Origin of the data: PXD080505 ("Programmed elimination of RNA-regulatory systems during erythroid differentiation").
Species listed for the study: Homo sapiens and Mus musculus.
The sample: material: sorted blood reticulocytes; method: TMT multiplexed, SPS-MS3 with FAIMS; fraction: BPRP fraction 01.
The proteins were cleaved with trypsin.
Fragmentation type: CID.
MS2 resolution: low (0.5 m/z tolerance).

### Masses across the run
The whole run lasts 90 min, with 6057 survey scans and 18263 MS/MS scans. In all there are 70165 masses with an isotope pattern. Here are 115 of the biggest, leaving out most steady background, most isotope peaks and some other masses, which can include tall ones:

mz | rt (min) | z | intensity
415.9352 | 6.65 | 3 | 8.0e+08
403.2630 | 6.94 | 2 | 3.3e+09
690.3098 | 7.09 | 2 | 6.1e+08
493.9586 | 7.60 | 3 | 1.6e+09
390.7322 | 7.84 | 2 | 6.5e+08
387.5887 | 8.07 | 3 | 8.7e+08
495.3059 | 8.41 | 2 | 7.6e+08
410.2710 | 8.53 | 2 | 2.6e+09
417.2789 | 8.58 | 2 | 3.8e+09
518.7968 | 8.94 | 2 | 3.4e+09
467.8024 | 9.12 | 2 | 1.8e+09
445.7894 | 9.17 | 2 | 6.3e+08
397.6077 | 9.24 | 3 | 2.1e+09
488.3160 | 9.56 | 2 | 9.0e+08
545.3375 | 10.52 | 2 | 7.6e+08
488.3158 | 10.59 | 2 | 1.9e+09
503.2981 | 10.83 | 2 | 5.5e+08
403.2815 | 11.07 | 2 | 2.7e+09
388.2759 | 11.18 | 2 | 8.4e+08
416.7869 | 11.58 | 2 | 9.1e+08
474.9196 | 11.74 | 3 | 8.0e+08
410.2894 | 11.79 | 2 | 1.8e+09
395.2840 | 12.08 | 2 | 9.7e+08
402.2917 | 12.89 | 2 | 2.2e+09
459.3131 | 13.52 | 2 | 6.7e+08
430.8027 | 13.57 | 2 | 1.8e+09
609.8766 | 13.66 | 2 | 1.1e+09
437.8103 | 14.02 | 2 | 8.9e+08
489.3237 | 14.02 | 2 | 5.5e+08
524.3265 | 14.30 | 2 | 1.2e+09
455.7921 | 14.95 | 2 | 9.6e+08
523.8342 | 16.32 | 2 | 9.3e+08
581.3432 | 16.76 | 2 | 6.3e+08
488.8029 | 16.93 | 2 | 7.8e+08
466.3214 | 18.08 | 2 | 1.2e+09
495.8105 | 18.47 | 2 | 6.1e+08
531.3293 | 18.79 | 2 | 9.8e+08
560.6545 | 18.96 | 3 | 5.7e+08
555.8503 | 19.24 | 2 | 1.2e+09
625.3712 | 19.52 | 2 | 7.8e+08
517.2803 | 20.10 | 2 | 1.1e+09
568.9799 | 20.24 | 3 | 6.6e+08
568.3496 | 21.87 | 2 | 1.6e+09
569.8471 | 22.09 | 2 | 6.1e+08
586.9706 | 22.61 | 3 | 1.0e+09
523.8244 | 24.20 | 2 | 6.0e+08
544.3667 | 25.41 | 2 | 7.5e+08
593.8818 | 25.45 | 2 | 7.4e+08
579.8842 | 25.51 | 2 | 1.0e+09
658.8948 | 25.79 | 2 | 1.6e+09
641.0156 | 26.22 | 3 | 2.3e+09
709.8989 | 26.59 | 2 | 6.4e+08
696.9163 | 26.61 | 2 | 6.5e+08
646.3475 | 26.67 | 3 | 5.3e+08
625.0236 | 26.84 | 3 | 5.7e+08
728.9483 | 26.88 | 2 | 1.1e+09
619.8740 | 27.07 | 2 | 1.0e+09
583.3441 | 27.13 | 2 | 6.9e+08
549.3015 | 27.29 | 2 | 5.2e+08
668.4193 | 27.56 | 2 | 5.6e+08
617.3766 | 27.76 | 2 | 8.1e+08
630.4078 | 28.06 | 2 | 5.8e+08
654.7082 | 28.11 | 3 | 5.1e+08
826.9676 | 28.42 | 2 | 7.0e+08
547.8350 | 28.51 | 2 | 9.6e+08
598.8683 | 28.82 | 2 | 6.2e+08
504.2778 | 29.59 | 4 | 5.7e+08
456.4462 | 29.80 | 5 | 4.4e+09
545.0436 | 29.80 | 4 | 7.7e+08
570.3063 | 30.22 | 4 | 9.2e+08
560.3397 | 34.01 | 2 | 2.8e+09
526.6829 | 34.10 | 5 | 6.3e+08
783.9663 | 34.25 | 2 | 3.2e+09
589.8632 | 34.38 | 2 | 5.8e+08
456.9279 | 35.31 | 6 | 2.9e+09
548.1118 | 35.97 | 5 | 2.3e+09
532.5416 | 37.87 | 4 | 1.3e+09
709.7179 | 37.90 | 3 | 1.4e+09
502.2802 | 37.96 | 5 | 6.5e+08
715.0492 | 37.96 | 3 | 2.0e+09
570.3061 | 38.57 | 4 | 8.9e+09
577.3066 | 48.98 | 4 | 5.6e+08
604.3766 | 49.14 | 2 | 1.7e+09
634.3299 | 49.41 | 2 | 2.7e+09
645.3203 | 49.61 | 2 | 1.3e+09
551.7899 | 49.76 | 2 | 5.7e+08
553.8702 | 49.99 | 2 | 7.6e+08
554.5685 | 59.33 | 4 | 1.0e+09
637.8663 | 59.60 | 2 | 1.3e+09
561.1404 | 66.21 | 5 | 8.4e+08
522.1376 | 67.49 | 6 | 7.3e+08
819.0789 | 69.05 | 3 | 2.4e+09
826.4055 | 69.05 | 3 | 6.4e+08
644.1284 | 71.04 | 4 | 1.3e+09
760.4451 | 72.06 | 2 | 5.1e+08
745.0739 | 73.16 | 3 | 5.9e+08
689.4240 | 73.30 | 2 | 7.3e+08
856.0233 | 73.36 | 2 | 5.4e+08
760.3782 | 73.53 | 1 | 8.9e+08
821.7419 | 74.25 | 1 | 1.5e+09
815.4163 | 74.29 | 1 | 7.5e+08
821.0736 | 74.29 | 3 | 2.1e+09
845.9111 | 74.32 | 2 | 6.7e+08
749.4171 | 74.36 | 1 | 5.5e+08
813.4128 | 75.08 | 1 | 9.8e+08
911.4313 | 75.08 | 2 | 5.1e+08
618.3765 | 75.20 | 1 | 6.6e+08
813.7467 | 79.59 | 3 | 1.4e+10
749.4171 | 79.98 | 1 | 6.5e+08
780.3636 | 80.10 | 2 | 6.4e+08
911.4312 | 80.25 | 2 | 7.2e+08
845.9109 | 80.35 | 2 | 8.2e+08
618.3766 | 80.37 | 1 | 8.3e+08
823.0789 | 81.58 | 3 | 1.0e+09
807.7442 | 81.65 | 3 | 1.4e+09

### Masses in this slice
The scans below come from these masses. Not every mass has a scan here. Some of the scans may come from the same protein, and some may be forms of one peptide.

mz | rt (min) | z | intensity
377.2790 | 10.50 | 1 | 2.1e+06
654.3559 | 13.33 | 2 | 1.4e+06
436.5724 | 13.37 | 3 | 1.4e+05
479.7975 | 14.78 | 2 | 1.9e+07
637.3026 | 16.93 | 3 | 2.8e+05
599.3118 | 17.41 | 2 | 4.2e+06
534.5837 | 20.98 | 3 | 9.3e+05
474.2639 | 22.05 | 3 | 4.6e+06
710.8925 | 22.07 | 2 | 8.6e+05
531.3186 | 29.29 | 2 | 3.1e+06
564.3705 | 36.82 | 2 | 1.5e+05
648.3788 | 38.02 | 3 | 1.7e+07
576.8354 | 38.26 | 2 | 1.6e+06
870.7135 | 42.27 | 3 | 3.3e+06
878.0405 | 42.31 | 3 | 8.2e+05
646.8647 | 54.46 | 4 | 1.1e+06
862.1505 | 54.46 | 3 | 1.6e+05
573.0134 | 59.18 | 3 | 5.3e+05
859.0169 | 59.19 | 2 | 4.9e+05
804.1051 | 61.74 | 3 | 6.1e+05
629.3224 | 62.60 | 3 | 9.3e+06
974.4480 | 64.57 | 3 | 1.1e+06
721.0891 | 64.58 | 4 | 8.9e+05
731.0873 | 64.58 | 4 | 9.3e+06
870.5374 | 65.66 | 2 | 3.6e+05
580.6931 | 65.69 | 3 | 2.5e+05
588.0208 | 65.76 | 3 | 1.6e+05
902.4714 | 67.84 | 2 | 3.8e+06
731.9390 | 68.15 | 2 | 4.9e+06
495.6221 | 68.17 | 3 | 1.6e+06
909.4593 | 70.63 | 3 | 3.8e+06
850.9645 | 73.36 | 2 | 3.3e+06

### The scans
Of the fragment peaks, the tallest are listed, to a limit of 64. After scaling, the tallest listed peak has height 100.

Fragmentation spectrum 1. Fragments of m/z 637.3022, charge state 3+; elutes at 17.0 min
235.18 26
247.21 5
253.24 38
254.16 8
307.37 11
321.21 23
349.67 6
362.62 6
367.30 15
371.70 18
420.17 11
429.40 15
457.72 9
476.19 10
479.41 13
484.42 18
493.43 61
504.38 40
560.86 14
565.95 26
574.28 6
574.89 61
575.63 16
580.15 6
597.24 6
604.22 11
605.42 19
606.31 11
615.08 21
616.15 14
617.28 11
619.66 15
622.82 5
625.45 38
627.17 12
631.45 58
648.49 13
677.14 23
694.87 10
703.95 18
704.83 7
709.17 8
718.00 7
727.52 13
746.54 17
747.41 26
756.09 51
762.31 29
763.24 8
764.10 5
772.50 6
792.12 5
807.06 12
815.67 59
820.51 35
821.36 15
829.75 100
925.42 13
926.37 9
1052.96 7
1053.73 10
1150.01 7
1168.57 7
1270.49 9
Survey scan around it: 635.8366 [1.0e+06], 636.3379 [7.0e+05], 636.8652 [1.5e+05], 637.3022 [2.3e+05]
Suggested sequence: [TMT6plex]-HHHTDGAYFGTGFPH
Certainty: almost certain, 99%
Ion assignments: y2 253.24, y7 762.31, y8 925.42, y10 1053.73, y11 1168.57, y13++ 703.95, y14++ 772.50, b1 367.30, b2 504.38, b3++ 321.21, b4++ 371.70, b5++ 429.40, b6++ 457.72, b7++ 493.43, b8++ 574.89, b9++ 648.49, b10++ 677.14, b11++ 727.52, b12++ 756.09, b13++ 829.75, y2-H2O 235.18, y6-H2O 597.24, y13-H2O++ 694.87, b7-H2O++ 484.42, b8-H2O++ 565.95, b13-H2O++ 820.51, precursor-H2O+++ 631.45, y7 iso1 763.24, y8 iso1 926.37

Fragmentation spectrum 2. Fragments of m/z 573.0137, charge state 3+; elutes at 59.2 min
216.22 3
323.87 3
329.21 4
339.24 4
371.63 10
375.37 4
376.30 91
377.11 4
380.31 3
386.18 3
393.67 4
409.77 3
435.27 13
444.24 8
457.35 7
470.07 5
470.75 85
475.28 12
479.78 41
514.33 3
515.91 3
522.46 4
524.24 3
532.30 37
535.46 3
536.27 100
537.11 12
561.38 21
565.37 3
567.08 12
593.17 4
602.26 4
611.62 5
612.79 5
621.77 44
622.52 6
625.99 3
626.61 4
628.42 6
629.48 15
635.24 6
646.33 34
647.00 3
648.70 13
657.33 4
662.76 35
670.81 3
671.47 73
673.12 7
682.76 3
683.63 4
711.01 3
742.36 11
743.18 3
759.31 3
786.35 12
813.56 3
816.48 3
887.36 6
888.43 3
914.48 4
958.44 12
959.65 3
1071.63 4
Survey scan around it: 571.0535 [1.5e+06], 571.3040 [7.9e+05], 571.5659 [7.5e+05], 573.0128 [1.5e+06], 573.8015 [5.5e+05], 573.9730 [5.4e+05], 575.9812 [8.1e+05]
Suggested sequence: [TMT6plex]-SDQIITAINGVK[TMT6plex]
Certainty: almost certain, 99%
Ion assignments: y1 376.30, y2 475.28, y3 532.30, y4 646.33, b5 786.35, b6 887.36, b6++ 444.24, b7 958.44, b7++ 479.78, b8 1071.63, b8++ 536.27, b10++ 621.77, b11++ 671.47, y5-NH3 742.36, y7-NH3 914.48, b6-H2O++ 435.27, b7-H2O++ 470.75, precursor-H2O+++ 567.08, y1 iso1 377.11, y5-NH3 iso1 743.18, b6 iso1 888.43

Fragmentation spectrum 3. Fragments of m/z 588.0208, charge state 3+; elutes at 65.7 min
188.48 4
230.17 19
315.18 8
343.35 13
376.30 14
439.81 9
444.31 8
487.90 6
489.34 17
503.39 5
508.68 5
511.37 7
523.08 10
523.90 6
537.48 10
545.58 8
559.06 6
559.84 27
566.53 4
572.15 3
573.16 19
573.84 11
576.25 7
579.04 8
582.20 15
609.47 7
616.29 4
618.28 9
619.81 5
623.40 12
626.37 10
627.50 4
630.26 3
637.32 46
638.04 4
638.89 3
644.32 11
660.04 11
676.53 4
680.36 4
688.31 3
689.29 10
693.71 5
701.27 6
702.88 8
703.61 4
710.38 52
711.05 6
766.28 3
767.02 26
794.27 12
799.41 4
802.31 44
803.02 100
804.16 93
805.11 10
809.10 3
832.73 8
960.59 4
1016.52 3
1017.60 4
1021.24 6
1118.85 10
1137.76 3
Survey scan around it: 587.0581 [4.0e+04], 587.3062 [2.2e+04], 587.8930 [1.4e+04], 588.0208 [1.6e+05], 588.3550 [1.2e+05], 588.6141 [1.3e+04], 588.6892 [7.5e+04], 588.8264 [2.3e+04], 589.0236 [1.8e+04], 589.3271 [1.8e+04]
Suggested sequence: [TMT6plex]-LTTVPPNVAELK[TMT6plex] + a sodium ion in place of a proton (+21.982 Da) (site open)
Certainty: highly likely, 90%
Ion assignments: y1 376.30, y2 489.34, y7++ 511.37, y8 1118.85, y8++ 559.84, y9++ 609.47, y10++ 660.04, y11++ 710.38, b1 343.35, b2 444.31, b4 644.32, b10++ 637.32, y3-NH3 623.40, b4-H2O 626.37, a1 315.18, precursor-H2O+++ 582.20, b4-H2O iso1 627.50

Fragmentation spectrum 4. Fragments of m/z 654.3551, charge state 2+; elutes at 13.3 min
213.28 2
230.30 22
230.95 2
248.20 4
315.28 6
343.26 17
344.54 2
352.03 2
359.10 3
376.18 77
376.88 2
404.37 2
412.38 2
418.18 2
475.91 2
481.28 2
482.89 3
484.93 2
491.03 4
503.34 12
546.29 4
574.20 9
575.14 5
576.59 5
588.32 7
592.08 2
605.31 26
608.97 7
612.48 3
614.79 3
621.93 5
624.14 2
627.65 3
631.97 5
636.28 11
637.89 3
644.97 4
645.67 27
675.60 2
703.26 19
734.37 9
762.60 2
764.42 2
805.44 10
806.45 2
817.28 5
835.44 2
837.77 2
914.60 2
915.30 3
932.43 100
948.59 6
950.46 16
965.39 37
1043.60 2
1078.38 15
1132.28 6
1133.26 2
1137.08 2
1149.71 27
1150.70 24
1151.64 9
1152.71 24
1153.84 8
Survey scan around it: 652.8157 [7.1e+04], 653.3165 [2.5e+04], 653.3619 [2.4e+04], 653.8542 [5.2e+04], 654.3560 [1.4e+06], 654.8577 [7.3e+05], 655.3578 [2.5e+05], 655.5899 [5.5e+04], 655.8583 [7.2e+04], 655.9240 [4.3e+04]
Suggested sequence: [TMT6plex]-IC[Carbamidomethyl]AENDK[TMT6plex]
Certainty: almost certain, 99%
Ion assignments: y1 376.18, y3 605.31, y4 734.37, y5 805.44, y6 965.39, b1 343.26, b2 503.34, b3 574.20, b4 703.26, b5 817.28, b6 932.43, y3-NH3 588.32, b6-NH3 915.30, a1 315.28, a3 546.29, precursor-H2O++ 645.67, b3 iso1 575.14, y5 iso1 806.45

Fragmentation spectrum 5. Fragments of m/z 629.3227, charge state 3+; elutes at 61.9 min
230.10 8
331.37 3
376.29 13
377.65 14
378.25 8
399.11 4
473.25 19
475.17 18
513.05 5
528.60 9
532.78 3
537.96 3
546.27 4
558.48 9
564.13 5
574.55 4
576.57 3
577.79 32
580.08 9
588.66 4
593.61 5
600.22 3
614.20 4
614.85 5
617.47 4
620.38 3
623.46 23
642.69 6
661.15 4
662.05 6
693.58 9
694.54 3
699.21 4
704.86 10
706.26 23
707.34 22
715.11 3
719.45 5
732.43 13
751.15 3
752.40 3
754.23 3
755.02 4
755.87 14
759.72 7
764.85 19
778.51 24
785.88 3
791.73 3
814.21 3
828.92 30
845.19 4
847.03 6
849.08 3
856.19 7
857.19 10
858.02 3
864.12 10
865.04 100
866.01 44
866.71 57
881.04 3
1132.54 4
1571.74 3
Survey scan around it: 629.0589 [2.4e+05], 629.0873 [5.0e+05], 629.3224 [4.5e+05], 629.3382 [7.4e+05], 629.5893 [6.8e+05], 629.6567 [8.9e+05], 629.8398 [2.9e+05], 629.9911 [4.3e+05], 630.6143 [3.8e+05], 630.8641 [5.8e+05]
Suggested sequence: none found

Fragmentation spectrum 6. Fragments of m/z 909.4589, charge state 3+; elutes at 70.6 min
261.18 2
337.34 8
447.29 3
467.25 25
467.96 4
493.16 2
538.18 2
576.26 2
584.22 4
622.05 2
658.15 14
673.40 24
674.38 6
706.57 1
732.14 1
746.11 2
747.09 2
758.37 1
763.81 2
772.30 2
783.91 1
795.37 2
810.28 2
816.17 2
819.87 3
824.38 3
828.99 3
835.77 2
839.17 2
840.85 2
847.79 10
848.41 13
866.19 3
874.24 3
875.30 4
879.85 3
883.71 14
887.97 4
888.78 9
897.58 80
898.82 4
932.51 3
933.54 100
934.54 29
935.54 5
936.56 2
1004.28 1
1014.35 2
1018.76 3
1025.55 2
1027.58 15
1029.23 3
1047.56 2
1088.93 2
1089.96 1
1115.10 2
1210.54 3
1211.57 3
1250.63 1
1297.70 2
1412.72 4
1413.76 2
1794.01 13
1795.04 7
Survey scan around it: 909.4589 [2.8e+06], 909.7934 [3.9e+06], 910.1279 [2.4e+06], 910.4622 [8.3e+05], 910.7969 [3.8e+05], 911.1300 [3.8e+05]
Suggested sequence: RGPFELEAFYSDPQGVPYPEAK[TMT6plex]
Certainty: almost certain, 99%
Ion assignments: y2 447.29, y3 576.26, y4 673.40, y4++ 337.34, y6 933.54, y6++ 467.25, y10++ 658.15, y13++ 840.85, b9 1047.56, b10 1210.54, b12 1412.72, b15++ 847.79, b16 1794.01, b16++ 897.58, b18++ 1027.58, b8-NH3 883.71, b15-H2O++ 839.17, b16-H2O++ 888.78, b18-H2O++ 1018.76, y4 iso1 674.38, y6 iso1 934.54, b10 iso1 1211.57, b12 iso1 1413.76, b16 iso1 1795.04

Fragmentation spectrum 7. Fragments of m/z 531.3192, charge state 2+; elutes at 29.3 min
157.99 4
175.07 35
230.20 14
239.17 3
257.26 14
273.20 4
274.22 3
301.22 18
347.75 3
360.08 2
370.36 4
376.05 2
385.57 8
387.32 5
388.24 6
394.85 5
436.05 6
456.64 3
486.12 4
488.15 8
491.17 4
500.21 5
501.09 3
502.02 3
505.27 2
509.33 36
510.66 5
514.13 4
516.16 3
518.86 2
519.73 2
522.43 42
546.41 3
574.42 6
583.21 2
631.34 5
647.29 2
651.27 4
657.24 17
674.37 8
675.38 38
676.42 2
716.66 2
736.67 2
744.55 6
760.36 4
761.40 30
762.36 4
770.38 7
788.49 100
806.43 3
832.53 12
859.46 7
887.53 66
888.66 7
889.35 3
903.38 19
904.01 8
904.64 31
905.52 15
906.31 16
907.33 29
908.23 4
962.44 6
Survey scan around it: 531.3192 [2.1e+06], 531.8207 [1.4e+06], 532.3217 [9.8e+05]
Suggested sequence: [TMT6plex]-ASWTLVR
Certainty: almost certain, 99%
Ion assignments: y1 175.07, y2 274.22, y3 387.32, y4 488.15, y5 674.37, y6 761.40, b1 301.22, b2 388.24, b3 574.42, b4 675.38, b5 788.49, b6 887.53, y2-NH3 257.26, b5-H2O 770.38, a1 273.20, a3 546.41, b4-H2O or y5-NH3 657.24, precursor-H2O++ 522.43, b4 iso1 676.42, y6 iso1 762.36, b6 iso1 888.66

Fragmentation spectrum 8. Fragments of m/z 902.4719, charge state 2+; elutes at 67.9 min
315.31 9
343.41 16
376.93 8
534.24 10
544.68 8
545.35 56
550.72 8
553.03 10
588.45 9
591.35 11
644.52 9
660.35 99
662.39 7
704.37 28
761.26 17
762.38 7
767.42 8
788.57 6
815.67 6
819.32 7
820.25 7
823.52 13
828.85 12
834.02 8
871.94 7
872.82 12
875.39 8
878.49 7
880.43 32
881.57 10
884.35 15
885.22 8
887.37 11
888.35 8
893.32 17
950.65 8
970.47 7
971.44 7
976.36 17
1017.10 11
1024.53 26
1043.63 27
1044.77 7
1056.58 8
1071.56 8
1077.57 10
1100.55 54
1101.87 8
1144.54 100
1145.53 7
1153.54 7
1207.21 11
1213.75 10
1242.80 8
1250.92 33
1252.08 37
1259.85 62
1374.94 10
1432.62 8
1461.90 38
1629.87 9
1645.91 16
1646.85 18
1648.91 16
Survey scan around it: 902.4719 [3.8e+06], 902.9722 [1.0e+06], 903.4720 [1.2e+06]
Suggested sequence: [TMT6plex]-ISDDTPLEIMTSPR
Certainty: almost certain, 99%
Ion assignments: y5 591.35, y6 704.37, y9 1043.63, y10 1144.54, y11 1259.85, y13 1461.90, b1 343.41, b3 545.35, b4 660.35, b5 761.26, b7 971.44, b8 1100.55, b9 1213.75, b13 1629.87, y11-NH3 1242.80, a1 315.31, precursor-H2O++ 893.32, b5 iso1 762.38, y9 iso1 1044.77, y10 iso1 1145.53

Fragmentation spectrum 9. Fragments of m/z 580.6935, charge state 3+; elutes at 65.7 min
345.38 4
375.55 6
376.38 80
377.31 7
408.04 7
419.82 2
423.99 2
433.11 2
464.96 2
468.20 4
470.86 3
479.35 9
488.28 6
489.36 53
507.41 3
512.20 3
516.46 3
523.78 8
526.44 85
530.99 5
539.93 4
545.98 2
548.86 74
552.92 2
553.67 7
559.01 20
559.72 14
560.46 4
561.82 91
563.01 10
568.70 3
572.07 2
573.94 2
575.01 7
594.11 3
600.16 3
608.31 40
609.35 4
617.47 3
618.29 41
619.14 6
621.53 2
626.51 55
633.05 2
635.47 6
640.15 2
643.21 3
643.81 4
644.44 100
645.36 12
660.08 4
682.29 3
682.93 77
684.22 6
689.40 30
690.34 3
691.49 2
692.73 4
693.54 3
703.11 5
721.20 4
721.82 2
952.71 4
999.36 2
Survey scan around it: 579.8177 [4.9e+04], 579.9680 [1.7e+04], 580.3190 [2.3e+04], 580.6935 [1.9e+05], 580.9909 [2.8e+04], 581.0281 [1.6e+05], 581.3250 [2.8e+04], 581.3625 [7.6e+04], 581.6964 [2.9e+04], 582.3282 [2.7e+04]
Against scan 3, this peptide measures about 21.98 Da lighter. The peaks in common include that scan's b4, y1 and y2. Moved by the same mass, divided by the ion's charge: that scan's b10++ to 626.51, y8++ to 548.86.
Suggested sequence: [TMT6plex]-LTTVPPNVAELK[TMT6plex]
Certainty: almost certain, 99%
Ion assignments: y1 376.38, y2 489.36, y3 618.29, y4 689.40, y8++ 548.86, b4 644.44, b7 952.71, b8++ 526.44, b9++ 561.82, b10++ 626.51, b11++ 682.93, y1 iso1 377.31, y3 iso1 619.14, b4 iso1 645.36, y4 iso1 690.34

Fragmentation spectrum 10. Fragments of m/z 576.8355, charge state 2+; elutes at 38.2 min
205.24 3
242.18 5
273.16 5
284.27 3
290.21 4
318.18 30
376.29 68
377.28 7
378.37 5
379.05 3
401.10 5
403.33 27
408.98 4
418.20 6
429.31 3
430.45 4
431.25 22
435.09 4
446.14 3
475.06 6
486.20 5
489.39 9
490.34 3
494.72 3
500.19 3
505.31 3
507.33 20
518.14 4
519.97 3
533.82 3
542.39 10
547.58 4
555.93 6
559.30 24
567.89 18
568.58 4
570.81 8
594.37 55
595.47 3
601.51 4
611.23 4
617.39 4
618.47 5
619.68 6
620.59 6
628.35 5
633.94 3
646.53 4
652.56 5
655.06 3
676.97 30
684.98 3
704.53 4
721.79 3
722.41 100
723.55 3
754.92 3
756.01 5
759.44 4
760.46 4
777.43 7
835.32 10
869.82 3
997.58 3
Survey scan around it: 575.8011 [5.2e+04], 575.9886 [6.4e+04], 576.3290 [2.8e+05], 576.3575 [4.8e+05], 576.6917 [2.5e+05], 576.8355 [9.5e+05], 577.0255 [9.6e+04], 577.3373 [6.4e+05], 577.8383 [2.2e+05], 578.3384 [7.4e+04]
Suggested sequence: FGLIQSMK[TMT6plex]
Certainty: almost certain, 99%
Ion assignments: y1 376.29, y2 507.33, y3 594.37, y4 722.41, y5 835.32, b2 205.24, b3 318.18, b4 431.25, b5 559.30, b7 777.43, y2-H2O 489.39, b5-NH3 542.39, b6-H2O 628.35, b7-H2O 759.44, a3 290.21, a4 403.33, precursor-H2O++ 567.89, y1 iso1 377.28, y3 iso1 595.47, y4 iso1 723.55

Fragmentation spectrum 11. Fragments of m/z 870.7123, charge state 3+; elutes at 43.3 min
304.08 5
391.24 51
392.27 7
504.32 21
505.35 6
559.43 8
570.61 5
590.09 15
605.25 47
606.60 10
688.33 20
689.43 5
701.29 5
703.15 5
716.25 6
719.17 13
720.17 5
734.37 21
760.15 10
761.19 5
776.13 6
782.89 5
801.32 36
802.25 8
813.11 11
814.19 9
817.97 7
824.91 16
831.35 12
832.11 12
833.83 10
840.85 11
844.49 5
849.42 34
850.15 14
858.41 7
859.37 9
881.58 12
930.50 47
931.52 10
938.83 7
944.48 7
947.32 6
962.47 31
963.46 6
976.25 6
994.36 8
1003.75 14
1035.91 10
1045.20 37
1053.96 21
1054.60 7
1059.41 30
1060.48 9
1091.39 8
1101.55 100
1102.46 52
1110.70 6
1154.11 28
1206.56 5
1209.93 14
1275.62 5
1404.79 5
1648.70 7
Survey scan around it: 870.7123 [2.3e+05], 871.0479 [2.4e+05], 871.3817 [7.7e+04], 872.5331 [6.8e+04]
Suggested sequence: [TMT6plex]-AEEELEEDDDDELDETLSER
Certainty: almost certain, 99%
Ion assignments: y2 304.08, y3 391.24, y4 504.32, y5 605.25, y6 734.37, y7 849.42, y8 962.47, y10 1206.56, y12++ 719.17, y14++ 840.85, b3 559.43, b4 688.33, b5 801.32, b6 930.50, b7 1059.41, b11++ 760.15, b12 1648.70, b12++ 824.91, b13++ 881.58, b14++ 938.83, b15++ 1003.75, b16++ 1053.96, b17++ 1110.70, b18++ 1154.11, y7-H2O 831.35, y8-H2O 944.48, b15-H2O++ 994.36, b16-H2O++ 1045.20, b17-H2O++ 1101.55, y3 iso1 392.27, y4 iso1 505.35, b4 iso1 689.43, b5 iso1 802.25, b6 iso1 931.52, y8 iso1 963.46, b7 iso1 1060.48

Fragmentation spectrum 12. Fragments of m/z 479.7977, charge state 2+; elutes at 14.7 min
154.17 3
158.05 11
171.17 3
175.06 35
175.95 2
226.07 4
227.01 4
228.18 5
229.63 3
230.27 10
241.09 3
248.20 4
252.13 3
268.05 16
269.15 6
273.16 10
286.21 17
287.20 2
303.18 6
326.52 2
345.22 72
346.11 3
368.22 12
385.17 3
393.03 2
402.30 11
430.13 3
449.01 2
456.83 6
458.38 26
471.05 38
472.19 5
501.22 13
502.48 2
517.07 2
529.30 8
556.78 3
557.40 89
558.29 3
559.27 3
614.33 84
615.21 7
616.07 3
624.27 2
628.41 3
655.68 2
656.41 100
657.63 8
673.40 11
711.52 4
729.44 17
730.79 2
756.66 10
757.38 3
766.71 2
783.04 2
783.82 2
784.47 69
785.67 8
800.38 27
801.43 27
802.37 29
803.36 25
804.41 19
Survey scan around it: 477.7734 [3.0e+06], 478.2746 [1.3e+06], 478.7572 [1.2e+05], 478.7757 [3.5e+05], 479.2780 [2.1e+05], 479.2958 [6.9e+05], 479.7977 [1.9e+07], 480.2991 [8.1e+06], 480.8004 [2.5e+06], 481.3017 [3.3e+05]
Suggested sequence: [TMT6plex]-GDVAVIR
Certainty: about even, 60%
Ion assignments: y1 175.06, y4 458.38, y5 557.40, b2 402.30, b3 501.22, b6 784.47, y1-NH3 158.05, precursor-H2O++ 471.05, y5 iso1 558.29, b6 iso1 785.67

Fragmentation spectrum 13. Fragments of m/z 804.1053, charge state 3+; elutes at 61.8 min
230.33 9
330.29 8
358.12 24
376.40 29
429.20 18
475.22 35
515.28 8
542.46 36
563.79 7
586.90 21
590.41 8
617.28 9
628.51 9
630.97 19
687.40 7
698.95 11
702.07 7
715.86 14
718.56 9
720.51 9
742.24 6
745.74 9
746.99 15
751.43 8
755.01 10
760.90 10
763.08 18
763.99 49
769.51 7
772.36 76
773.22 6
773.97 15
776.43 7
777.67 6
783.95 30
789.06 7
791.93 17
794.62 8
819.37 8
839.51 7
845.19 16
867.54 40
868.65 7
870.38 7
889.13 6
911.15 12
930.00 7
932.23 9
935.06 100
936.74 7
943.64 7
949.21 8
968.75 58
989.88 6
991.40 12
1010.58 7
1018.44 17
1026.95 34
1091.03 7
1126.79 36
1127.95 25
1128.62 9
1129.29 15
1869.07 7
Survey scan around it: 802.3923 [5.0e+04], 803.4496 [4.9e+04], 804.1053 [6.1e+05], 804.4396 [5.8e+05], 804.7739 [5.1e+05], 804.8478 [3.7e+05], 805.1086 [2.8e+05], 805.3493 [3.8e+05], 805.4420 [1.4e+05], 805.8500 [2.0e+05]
Suggested sequence: unknown

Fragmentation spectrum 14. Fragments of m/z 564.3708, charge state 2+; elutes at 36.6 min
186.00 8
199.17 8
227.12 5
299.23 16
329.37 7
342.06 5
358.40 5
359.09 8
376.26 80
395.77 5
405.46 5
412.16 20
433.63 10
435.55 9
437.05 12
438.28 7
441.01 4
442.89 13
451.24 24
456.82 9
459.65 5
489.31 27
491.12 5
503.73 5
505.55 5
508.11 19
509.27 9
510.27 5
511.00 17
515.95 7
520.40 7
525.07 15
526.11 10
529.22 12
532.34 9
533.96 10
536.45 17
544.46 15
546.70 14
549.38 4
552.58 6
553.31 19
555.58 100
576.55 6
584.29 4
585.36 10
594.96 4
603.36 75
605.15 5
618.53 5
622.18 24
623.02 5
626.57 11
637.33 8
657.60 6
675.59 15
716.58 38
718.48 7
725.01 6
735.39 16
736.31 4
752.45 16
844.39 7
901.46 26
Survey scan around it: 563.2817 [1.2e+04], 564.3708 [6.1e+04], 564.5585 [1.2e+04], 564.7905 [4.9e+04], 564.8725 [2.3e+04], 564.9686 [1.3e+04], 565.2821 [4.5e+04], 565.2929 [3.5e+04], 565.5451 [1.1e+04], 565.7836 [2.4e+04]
Suggested sequence: LIGQLNLK[TMT6plex]
Certainty: almost certain, 99%
Ion assignments: y1 376.26, y2 489.31, y3 603.36, y4 716.58, y6 901.46, y6++ 451.24, b2 227.12, b4 412.16, b7 752.45, y3-H2O 585.36, b7-NH3 735.39, a2 199.17, precursor-H2O++ 555.58, b7-NH3 iso1 736.31

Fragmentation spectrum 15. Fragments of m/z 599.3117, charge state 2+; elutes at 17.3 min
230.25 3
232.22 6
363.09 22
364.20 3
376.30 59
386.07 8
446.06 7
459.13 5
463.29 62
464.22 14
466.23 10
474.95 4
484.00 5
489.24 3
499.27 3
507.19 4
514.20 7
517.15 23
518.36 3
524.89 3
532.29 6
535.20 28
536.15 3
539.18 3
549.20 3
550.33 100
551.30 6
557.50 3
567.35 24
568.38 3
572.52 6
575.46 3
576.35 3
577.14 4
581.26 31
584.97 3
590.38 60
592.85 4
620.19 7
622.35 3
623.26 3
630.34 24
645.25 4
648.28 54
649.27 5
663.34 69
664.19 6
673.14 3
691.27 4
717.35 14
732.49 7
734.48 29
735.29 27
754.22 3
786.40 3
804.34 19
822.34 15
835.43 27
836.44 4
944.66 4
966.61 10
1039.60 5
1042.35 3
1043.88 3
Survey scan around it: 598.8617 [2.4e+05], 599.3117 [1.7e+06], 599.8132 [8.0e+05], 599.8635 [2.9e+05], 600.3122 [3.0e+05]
Suggested sequence: C[Carbamidomethyl]AMTALSSK[TMT6plex]
Certainty: almost certain, 99%
Ion assignments: y1 376.30, y2 463.29, y3 550.33, y4 663.34, y5 734.48, y6 835.43, y7 966.61, b3 363.09, b5 535.20, b6 648.28, b8 822.34, y3-H2O 532.29, b4-H2O 446.06, b5-H2O 517.15, b6-H2O 630.34, b7-H2O 717.35, b8-H2O 804.34, a5 507.19, precursor-H2O++ 590.38, b3 iso1 364.20, b5 iso1 536.15, y3 iso1 551.30, b6 iso1 649.27, y4 iso1 664.19, y6 iso1 836.44

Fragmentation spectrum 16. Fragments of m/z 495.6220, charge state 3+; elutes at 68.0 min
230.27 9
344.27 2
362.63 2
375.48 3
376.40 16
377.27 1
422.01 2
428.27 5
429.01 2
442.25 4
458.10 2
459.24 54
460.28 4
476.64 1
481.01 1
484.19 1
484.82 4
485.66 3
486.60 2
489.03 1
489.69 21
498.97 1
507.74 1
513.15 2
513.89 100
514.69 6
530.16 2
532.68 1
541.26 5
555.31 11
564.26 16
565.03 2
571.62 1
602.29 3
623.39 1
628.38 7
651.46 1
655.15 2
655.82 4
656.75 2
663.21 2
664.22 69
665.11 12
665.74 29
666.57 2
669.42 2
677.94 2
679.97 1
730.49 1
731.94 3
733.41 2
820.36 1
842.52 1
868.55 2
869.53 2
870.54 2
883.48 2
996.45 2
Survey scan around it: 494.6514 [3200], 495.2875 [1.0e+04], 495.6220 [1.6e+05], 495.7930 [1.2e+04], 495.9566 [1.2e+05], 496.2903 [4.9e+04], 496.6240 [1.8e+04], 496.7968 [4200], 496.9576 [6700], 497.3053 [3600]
Suggested sequence: [TMT6plex]-NDALSMIIK[TMT6plex] plus a sodium ion in place of a proton (+21.982 Da), site not determined
Certainty: highly likely, 90%
Ion assignments: y1 376.40, y4 733.41, b1 344.27, b6++ 442.25, b8++ 555.31, y1 iso1 377.27

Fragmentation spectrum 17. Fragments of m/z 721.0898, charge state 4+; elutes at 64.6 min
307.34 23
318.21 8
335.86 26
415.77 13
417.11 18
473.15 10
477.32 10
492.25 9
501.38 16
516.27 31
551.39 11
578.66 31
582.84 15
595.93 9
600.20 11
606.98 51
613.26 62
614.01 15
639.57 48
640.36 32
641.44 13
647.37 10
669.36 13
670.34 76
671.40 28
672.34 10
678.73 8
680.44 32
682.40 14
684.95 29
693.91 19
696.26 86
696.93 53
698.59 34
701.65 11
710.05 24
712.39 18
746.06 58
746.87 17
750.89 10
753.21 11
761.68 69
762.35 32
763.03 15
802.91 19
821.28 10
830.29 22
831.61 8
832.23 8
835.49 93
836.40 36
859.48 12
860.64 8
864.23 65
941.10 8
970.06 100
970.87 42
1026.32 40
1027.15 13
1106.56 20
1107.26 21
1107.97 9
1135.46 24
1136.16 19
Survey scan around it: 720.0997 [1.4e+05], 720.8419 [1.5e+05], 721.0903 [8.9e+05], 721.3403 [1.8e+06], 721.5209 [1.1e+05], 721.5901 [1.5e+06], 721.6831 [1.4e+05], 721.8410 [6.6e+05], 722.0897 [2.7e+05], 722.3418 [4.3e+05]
Suggested sequence: [TMT6plex]-DMHGDSEYNIMFGPDIC[Carbamidomethyl]GPGT[Dehydrated]K[TMT6plex]
Certainty: more likely than not, 80%
Ion assignments: y3 516.27, y5 670.34, y6 830.29, y6++ 415.77, y10++ 606.98, y11++ 680.44, y12++ 746.06, y14++ 859.48, y15++ 941.10, b7++ 501.38, b8++ 582.84, b10++ 696.26, b11++ 761.68, b12++ 835.49, b13++ 864.23, b15++ 970.06, b16++ 1026.32, b3++ or y4++ 307.34, b4++ or y5++ 335.86, b3 or y4 613.26, y13++ or y20+++ 802.91, b17++ or y18++ 1106.56, y19++ or b18++ 1135.46, y5 iso1 671.40

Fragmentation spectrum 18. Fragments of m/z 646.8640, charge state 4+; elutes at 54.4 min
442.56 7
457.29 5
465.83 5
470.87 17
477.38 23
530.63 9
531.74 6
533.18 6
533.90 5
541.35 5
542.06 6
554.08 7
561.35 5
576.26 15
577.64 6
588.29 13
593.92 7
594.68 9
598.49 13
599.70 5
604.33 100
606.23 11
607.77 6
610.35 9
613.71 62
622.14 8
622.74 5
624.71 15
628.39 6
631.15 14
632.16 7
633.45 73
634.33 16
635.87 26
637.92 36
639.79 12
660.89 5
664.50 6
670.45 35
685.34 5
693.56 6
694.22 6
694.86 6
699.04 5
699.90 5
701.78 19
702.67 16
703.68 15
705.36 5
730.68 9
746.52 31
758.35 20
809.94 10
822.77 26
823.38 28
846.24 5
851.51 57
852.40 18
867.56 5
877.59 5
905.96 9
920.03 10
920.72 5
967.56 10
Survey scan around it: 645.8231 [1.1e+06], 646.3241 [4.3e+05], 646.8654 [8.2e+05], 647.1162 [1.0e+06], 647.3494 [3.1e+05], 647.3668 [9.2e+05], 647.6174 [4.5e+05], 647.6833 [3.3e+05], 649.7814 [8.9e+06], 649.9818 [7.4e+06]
Suggested sequence: [TMT6plex]-RTGETGVEETILEGHLGVTK[TMT6plex]
Certainty: almost certain, 99%
Ion assignments: y2 477.38, y3 576.26, y4 633.45, y5 746.52, y7++ 470.87, y11++ 699.04, y14++ 877.59, y15++ 905.96, y15+++ 604.33, b8++ 530.63, b11++ 701.78, b12++ 758.35, b13++ 823.38, b14++ 851.51, b15++ 920.03, b15+++ 613.71, b17+++ 670.45, b16-H2O++ 967.56, y4 iso1 634.33

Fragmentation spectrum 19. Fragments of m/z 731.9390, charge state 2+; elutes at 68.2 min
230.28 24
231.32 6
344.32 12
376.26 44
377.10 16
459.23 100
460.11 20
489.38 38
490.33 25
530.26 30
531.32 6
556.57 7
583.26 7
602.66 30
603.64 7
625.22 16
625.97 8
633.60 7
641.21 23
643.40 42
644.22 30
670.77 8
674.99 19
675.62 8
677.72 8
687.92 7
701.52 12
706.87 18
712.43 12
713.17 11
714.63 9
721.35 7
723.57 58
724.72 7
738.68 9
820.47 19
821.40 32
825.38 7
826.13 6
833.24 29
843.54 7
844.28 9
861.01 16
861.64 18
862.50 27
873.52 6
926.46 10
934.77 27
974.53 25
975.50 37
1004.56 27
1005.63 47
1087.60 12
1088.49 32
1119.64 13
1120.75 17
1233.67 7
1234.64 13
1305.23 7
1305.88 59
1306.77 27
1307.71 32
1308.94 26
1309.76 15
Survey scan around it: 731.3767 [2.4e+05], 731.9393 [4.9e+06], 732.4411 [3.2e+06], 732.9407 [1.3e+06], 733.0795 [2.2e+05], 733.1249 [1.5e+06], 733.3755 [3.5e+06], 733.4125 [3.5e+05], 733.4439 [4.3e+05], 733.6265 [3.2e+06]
Suggested sequence: [TMT6plex]-NDALSMIIK[TMT6plex]
Certainty: almost certain, 99%
Ion assignments: y1 376.26, y2 489.38, y5 820.47, y7 1004.56, y8 1119.64, b1 344.32, b2 459.23, b3 530.26, b4 643.40, b7 974.53, b8 1087.60, b5-H2O 712.43, b6-H2O 843.54, y1 iso1 377.10, b2 iso1 460.11, b3 iso1 531.32

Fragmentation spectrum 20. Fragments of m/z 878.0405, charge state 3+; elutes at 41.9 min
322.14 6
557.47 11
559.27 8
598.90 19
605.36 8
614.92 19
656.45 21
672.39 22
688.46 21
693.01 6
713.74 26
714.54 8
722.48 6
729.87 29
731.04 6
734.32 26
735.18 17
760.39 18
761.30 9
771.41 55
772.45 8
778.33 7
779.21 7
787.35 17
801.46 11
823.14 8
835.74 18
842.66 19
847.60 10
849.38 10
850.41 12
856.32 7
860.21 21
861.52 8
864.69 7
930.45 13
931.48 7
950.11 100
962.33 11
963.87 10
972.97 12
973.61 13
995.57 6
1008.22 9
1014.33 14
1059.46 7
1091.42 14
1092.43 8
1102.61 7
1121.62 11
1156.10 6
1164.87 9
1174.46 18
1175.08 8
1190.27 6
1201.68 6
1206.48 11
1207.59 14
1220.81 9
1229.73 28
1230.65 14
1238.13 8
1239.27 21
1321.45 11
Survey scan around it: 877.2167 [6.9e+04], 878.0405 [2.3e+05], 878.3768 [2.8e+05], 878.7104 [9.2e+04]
Compared with scan 11, this peptide measures about 21.98 Da heavier. Recurring here: scan 11's b5, b6, b7, y5, y6, y7, y8 and y10. Moved by the same mass, divided by the ion's charge: that scan's b11++ to 771.41, b12++ to 835.74, b14++ to 950.11, b15++ to 1014.33, b17++ to 1121.62.
Suggested sequence: [TMT6plex]-AEEELEEDDDDELDETLSER, carrying a sodium ion in place of a proton (+21.982 Da) at an undetermined site
Certainty: highly likely, 90%
Ion assignments: y5 605.36, y6 734.32, y7 849.38, y8 962.33, y9 1091.42, y10 1206.48, y11 1321.45, y12++ 729.87, y13++ 787.35, y16++ 972.97, b3 559.27, b5 801.46, b6 930.45, b7 1059.46, b8 1174.46, b10++ 713.74, b11++ 771.41, b12++ 835.74, b14++ 950.11, b15++ 1014.33, b17++ 1121.62, b18++ 1164.87, b19++ 1229.73, y13-H2O++ 778.33, y16-H2O++ 963.87, b18-H2O++ 1156.10, b6 iso1 931.48, y9 iso1 1092.43

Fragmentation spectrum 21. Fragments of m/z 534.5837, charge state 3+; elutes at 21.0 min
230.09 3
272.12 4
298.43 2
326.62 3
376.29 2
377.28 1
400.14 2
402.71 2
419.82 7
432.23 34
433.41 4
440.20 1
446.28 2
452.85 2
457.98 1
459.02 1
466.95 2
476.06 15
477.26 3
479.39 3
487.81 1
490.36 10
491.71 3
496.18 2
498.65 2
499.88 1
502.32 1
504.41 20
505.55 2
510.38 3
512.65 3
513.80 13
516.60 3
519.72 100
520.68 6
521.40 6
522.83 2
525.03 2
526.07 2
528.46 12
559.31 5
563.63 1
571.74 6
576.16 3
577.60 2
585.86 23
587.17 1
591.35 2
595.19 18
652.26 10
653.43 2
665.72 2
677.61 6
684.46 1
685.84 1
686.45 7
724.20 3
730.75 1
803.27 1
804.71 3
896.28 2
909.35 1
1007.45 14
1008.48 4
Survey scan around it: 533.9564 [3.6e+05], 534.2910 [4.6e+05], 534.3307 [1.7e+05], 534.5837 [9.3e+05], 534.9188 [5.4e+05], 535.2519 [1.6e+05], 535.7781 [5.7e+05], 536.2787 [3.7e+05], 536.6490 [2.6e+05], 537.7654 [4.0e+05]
Suggested sequence: [TMT6plex]-YQQGD[Dehydrated]FGYC[Carbamidomethyl]PR
Certainty: highly likely, 90%
Ion assignments: y2 272.12, y3 432.23, y4 595.19, y5 652.26, y5++ 326.62, y6++ 400.14, b2 521.40, b6++ 476.06, b7 1007.45, b7++ 504.41, b8++ 585.86, b9++ 665.72, precursor-H2O+++ 528.46, y3 iso1 433.41, y5 iso1 653.43, b7 iso1 1008.48

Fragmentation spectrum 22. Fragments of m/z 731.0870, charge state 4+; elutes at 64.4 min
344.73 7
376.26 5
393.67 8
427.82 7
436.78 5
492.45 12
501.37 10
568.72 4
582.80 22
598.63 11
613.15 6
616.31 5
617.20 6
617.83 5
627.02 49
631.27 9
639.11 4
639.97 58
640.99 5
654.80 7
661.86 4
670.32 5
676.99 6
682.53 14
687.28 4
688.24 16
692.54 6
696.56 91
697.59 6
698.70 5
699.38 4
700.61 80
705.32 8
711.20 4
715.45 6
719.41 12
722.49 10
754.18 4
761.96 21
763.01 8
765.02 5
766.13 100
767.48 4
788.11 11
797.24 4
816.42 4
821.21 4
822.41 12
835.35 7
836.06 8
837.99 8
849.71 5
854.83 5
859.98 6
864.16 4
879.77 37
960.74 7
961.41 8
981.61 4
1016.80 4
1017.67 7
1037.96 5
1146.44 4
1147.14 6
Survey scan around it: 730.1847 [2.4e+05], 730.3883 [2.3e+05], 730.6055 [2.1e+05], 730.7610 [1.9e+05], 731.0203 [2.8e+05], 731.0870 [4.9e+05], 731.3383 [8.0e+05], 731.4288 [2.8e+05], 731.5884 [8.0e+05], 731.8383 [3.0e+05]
Suggested sequence: [TMT6plex]-DMHGDSEYNIMFGPDIC[Carbamidomethyl]GPGTK[TMT6plex] and a sodium ion in place of a proton (+21.982 Da), position not fixed by the fragments
Certainty: highly likely, 90%
Ion assignments: y1 376.26, y4 631.27, y5 688.24, y7 961.41, y9++ 598.63, y10++ 627.02, y11++ 700.61, y12++ 766.13, y13++ 822.41, y14++ 879.77, b3 613.15, b7++ 501.37, b8++ 582.80, b9++ 639.97, b10++ 696.56, b11++ 761.96, b12++ 835.35

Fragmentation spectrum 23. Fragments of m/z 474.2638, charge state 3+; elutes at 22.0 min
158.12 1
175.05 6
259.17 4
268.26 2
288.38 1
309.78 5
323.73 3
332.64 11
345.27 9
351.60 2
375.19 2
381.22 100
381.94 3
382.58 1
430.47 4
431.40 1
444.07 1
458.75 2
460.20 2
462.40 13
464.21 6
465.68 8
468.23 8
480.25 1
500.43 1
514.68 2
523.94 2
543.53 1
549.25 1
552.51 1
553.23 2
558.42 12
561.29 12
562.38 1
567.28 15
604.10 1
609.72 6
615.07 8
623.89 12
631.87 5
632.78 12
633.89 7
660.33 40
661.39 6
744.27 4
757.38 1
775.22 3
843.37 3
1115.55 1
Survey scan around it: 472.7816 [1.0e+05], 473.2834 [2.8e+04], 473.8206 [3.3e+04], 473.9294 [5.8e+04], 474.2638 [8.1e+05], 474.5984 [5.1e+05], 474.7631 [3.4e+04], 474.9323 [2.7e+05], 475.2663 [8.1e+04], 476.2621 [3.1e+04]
Suggested sequence: [TMT6plex]-MREDVVSSIR
Certainty: almost certain, 99%
Ion assignments: y1 175.05, y4 462.40, y5 561.29, y6 660.33, y7 775.22, b2++ 259.17, b3++ 323.73, b4++ 381.22, b8++ 567.28, b9++ 623.89, b4-NH3 744.27, b5-NH3 843.37, b7-H2O++ 514.68, b8-H2O++ 558.42, b9-H2O++ 615.07, precursor-H2O+++ 468.23, y5 iso1 562.38, y6 iso1 661.39

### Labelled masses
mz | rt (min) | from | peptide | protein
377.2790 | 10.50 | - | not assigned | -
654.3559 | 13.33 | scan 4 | [TMT6plex]-IC[Carbamidomethyl]AENDK[TMT6plex] | Cbl (or a close relative)
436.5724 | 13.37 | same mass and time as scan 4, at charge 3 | [TMT6plex]-IC[Carbamidomethyl]AENDK[TMT6plex] | Cbl (or a close relative)
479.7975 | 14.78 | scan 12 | [TMT6plex]-GDVAVIR (uncertain) | -
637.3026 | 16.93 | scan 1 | [TMT6plex]-HHHTDGAYFGTGFPH | Csnk2b
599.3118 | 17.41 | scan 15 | C[Carbamidomethyl]AMTALSSK[TMT6plex] | Cct7
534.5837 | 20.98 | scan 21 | [TMT6plex]-YQQGD[Dehydrated]FGYC[Carbamidomethyl]PR | Csnk2b
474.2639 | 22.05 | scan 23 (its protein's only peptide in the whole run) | [TMT6plex]-MREDVVSSIR | Tomm5 (rests on one peptide)
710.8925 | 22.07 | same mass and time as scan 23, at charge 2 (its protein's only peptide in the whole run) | [TMT6plex]-MREDVVSSIR | Tomm5 (rests on one peptide)
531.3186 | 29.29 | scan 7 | [TMT6plex]-ASWTLVR | Bcas3
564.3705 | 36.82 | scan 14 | LIGQLNLK[TMT6plex] | Usp9x (or a close relative)
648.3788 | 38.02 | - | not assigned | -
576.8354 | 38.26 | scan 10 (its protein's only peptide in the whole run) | FGLIQSMK[TMT6plex] | Ist1 (rests on one peptide)
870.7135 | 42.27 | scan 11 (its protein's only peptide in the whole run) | [TMT6plex]-AEEELEEDDDDELDETLSER | Tomm22 (rests on one peptide)
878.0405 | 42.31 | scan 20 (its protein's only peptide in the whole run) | [TMT6plex]-AEEELEEDDDDELDETLSER with a sodium ion in place of a proton (+21.982 Da) (unlocalised) | Tomm22 (rests on one peptide)
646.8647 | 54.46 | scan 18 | [TMT6plex]-RTGETGVEETILEGHLGVTK[TMT6plex] | Usp9x
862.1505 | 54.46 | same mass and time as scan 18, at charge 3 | [TMT6plex]-RTGETGVEETILEGHLGVTK[TMT6plex] | Usp9x
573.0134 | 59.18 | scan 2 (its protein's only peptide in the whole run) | [TMT6plex]-SDQIITAINGVK[TMT6plex] | Pnpt1 (rests on one peptide)
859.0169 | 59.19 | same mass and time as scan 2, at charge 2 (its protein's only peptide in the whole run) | [TMT6plex]-SDQIITAINGVK[TMT6plex] | Pnpt1 (rests on one peptide)
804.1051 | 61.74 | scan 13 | not assigned | -
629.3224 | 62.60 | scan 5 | not assigned | -
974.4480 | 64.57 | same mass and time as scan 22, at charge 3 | [TMT6plex]-DMHGDSEYNIMFGPDIC[Carbamidomethyl]GPGTK[TMT6plex] and a sodium ion in place of a proton (+21.982 Da), position not fixed by the fragments | Calr
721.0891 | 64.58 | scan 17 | [TMT6plex]-DMHGDSEYNIMFGPDIC[Carbamidomethyl]GPGT[Dehydrated]K[TMT6plex] (uncertain) | Calr, if the peptide is right
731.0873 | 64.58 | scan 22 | [TMT6plex]-DMHGDSEYNIMFGPDIC[Carbamidomethyl]GPGTK[TMT6plex] + a sodium ion in place of a proton (+21.982 Da) (site open) | Calr
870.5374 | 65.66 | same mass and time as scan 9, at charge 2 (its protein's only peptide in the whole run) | [TMT6plex]-LTTVPPNVAELK[TMT6plex] | Rsu1 (rests on one peptide)
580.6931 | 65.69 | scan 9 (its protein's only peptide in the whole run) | [TMT6plex]-LTTVPPNVAELK[TMT6plex] | Rsu1 (rests on one peptide)
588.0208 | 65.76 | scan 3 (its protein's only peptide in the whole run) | [TMT6plex]-LTTVPPNVAELK[TMT6plex] with a sodium ion in place of a proton (+21.982 Da); the site is not settled | Rsu1 (rests on one peptide)
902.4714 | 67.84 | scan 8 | [TMT6plex]-ISDDTPLEIMTSPR | Bcas3
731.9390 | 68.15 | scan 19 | [TMT6plex]-NDALSMIIK[TMT6plex] | Usp9x (or a close relative)
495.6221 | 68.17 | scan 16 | [TMT6plex]-NDALSMIIK[TMT6plex] + a sodium ion in place of a proton (+21.982 Da) (site open) | Usp9x (or a close relative)
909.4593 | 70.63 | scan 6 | RGPFELEAFYSDPQGVPYPEAK[TMT6plex] | Hsph1
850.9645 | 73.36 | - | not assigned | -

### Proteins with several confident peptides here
- Scans 1 and 21: 2 peptides of Casein kinase II subunit beta (Csnk2b, P67871). These scans cover residues 101-111 and 151-165 of its 215 residues.
- Scans 7 and 8: 2 peptides of BCAS3 microtubule associated cell migration factor (Bcas3, Q8CCN5). These scans cover residues 638-658 of its 928 residues.
- Scans 14, 16, 18 and 19: 3 peptides of Ubiquitin carboxyl-terminal hydrolase 9X (Usp9x, P70398). These scans cover residues 304-312, 949-956 and 1416-1435 of its 2559 residues. 2 of the peptides could also come from a close relative.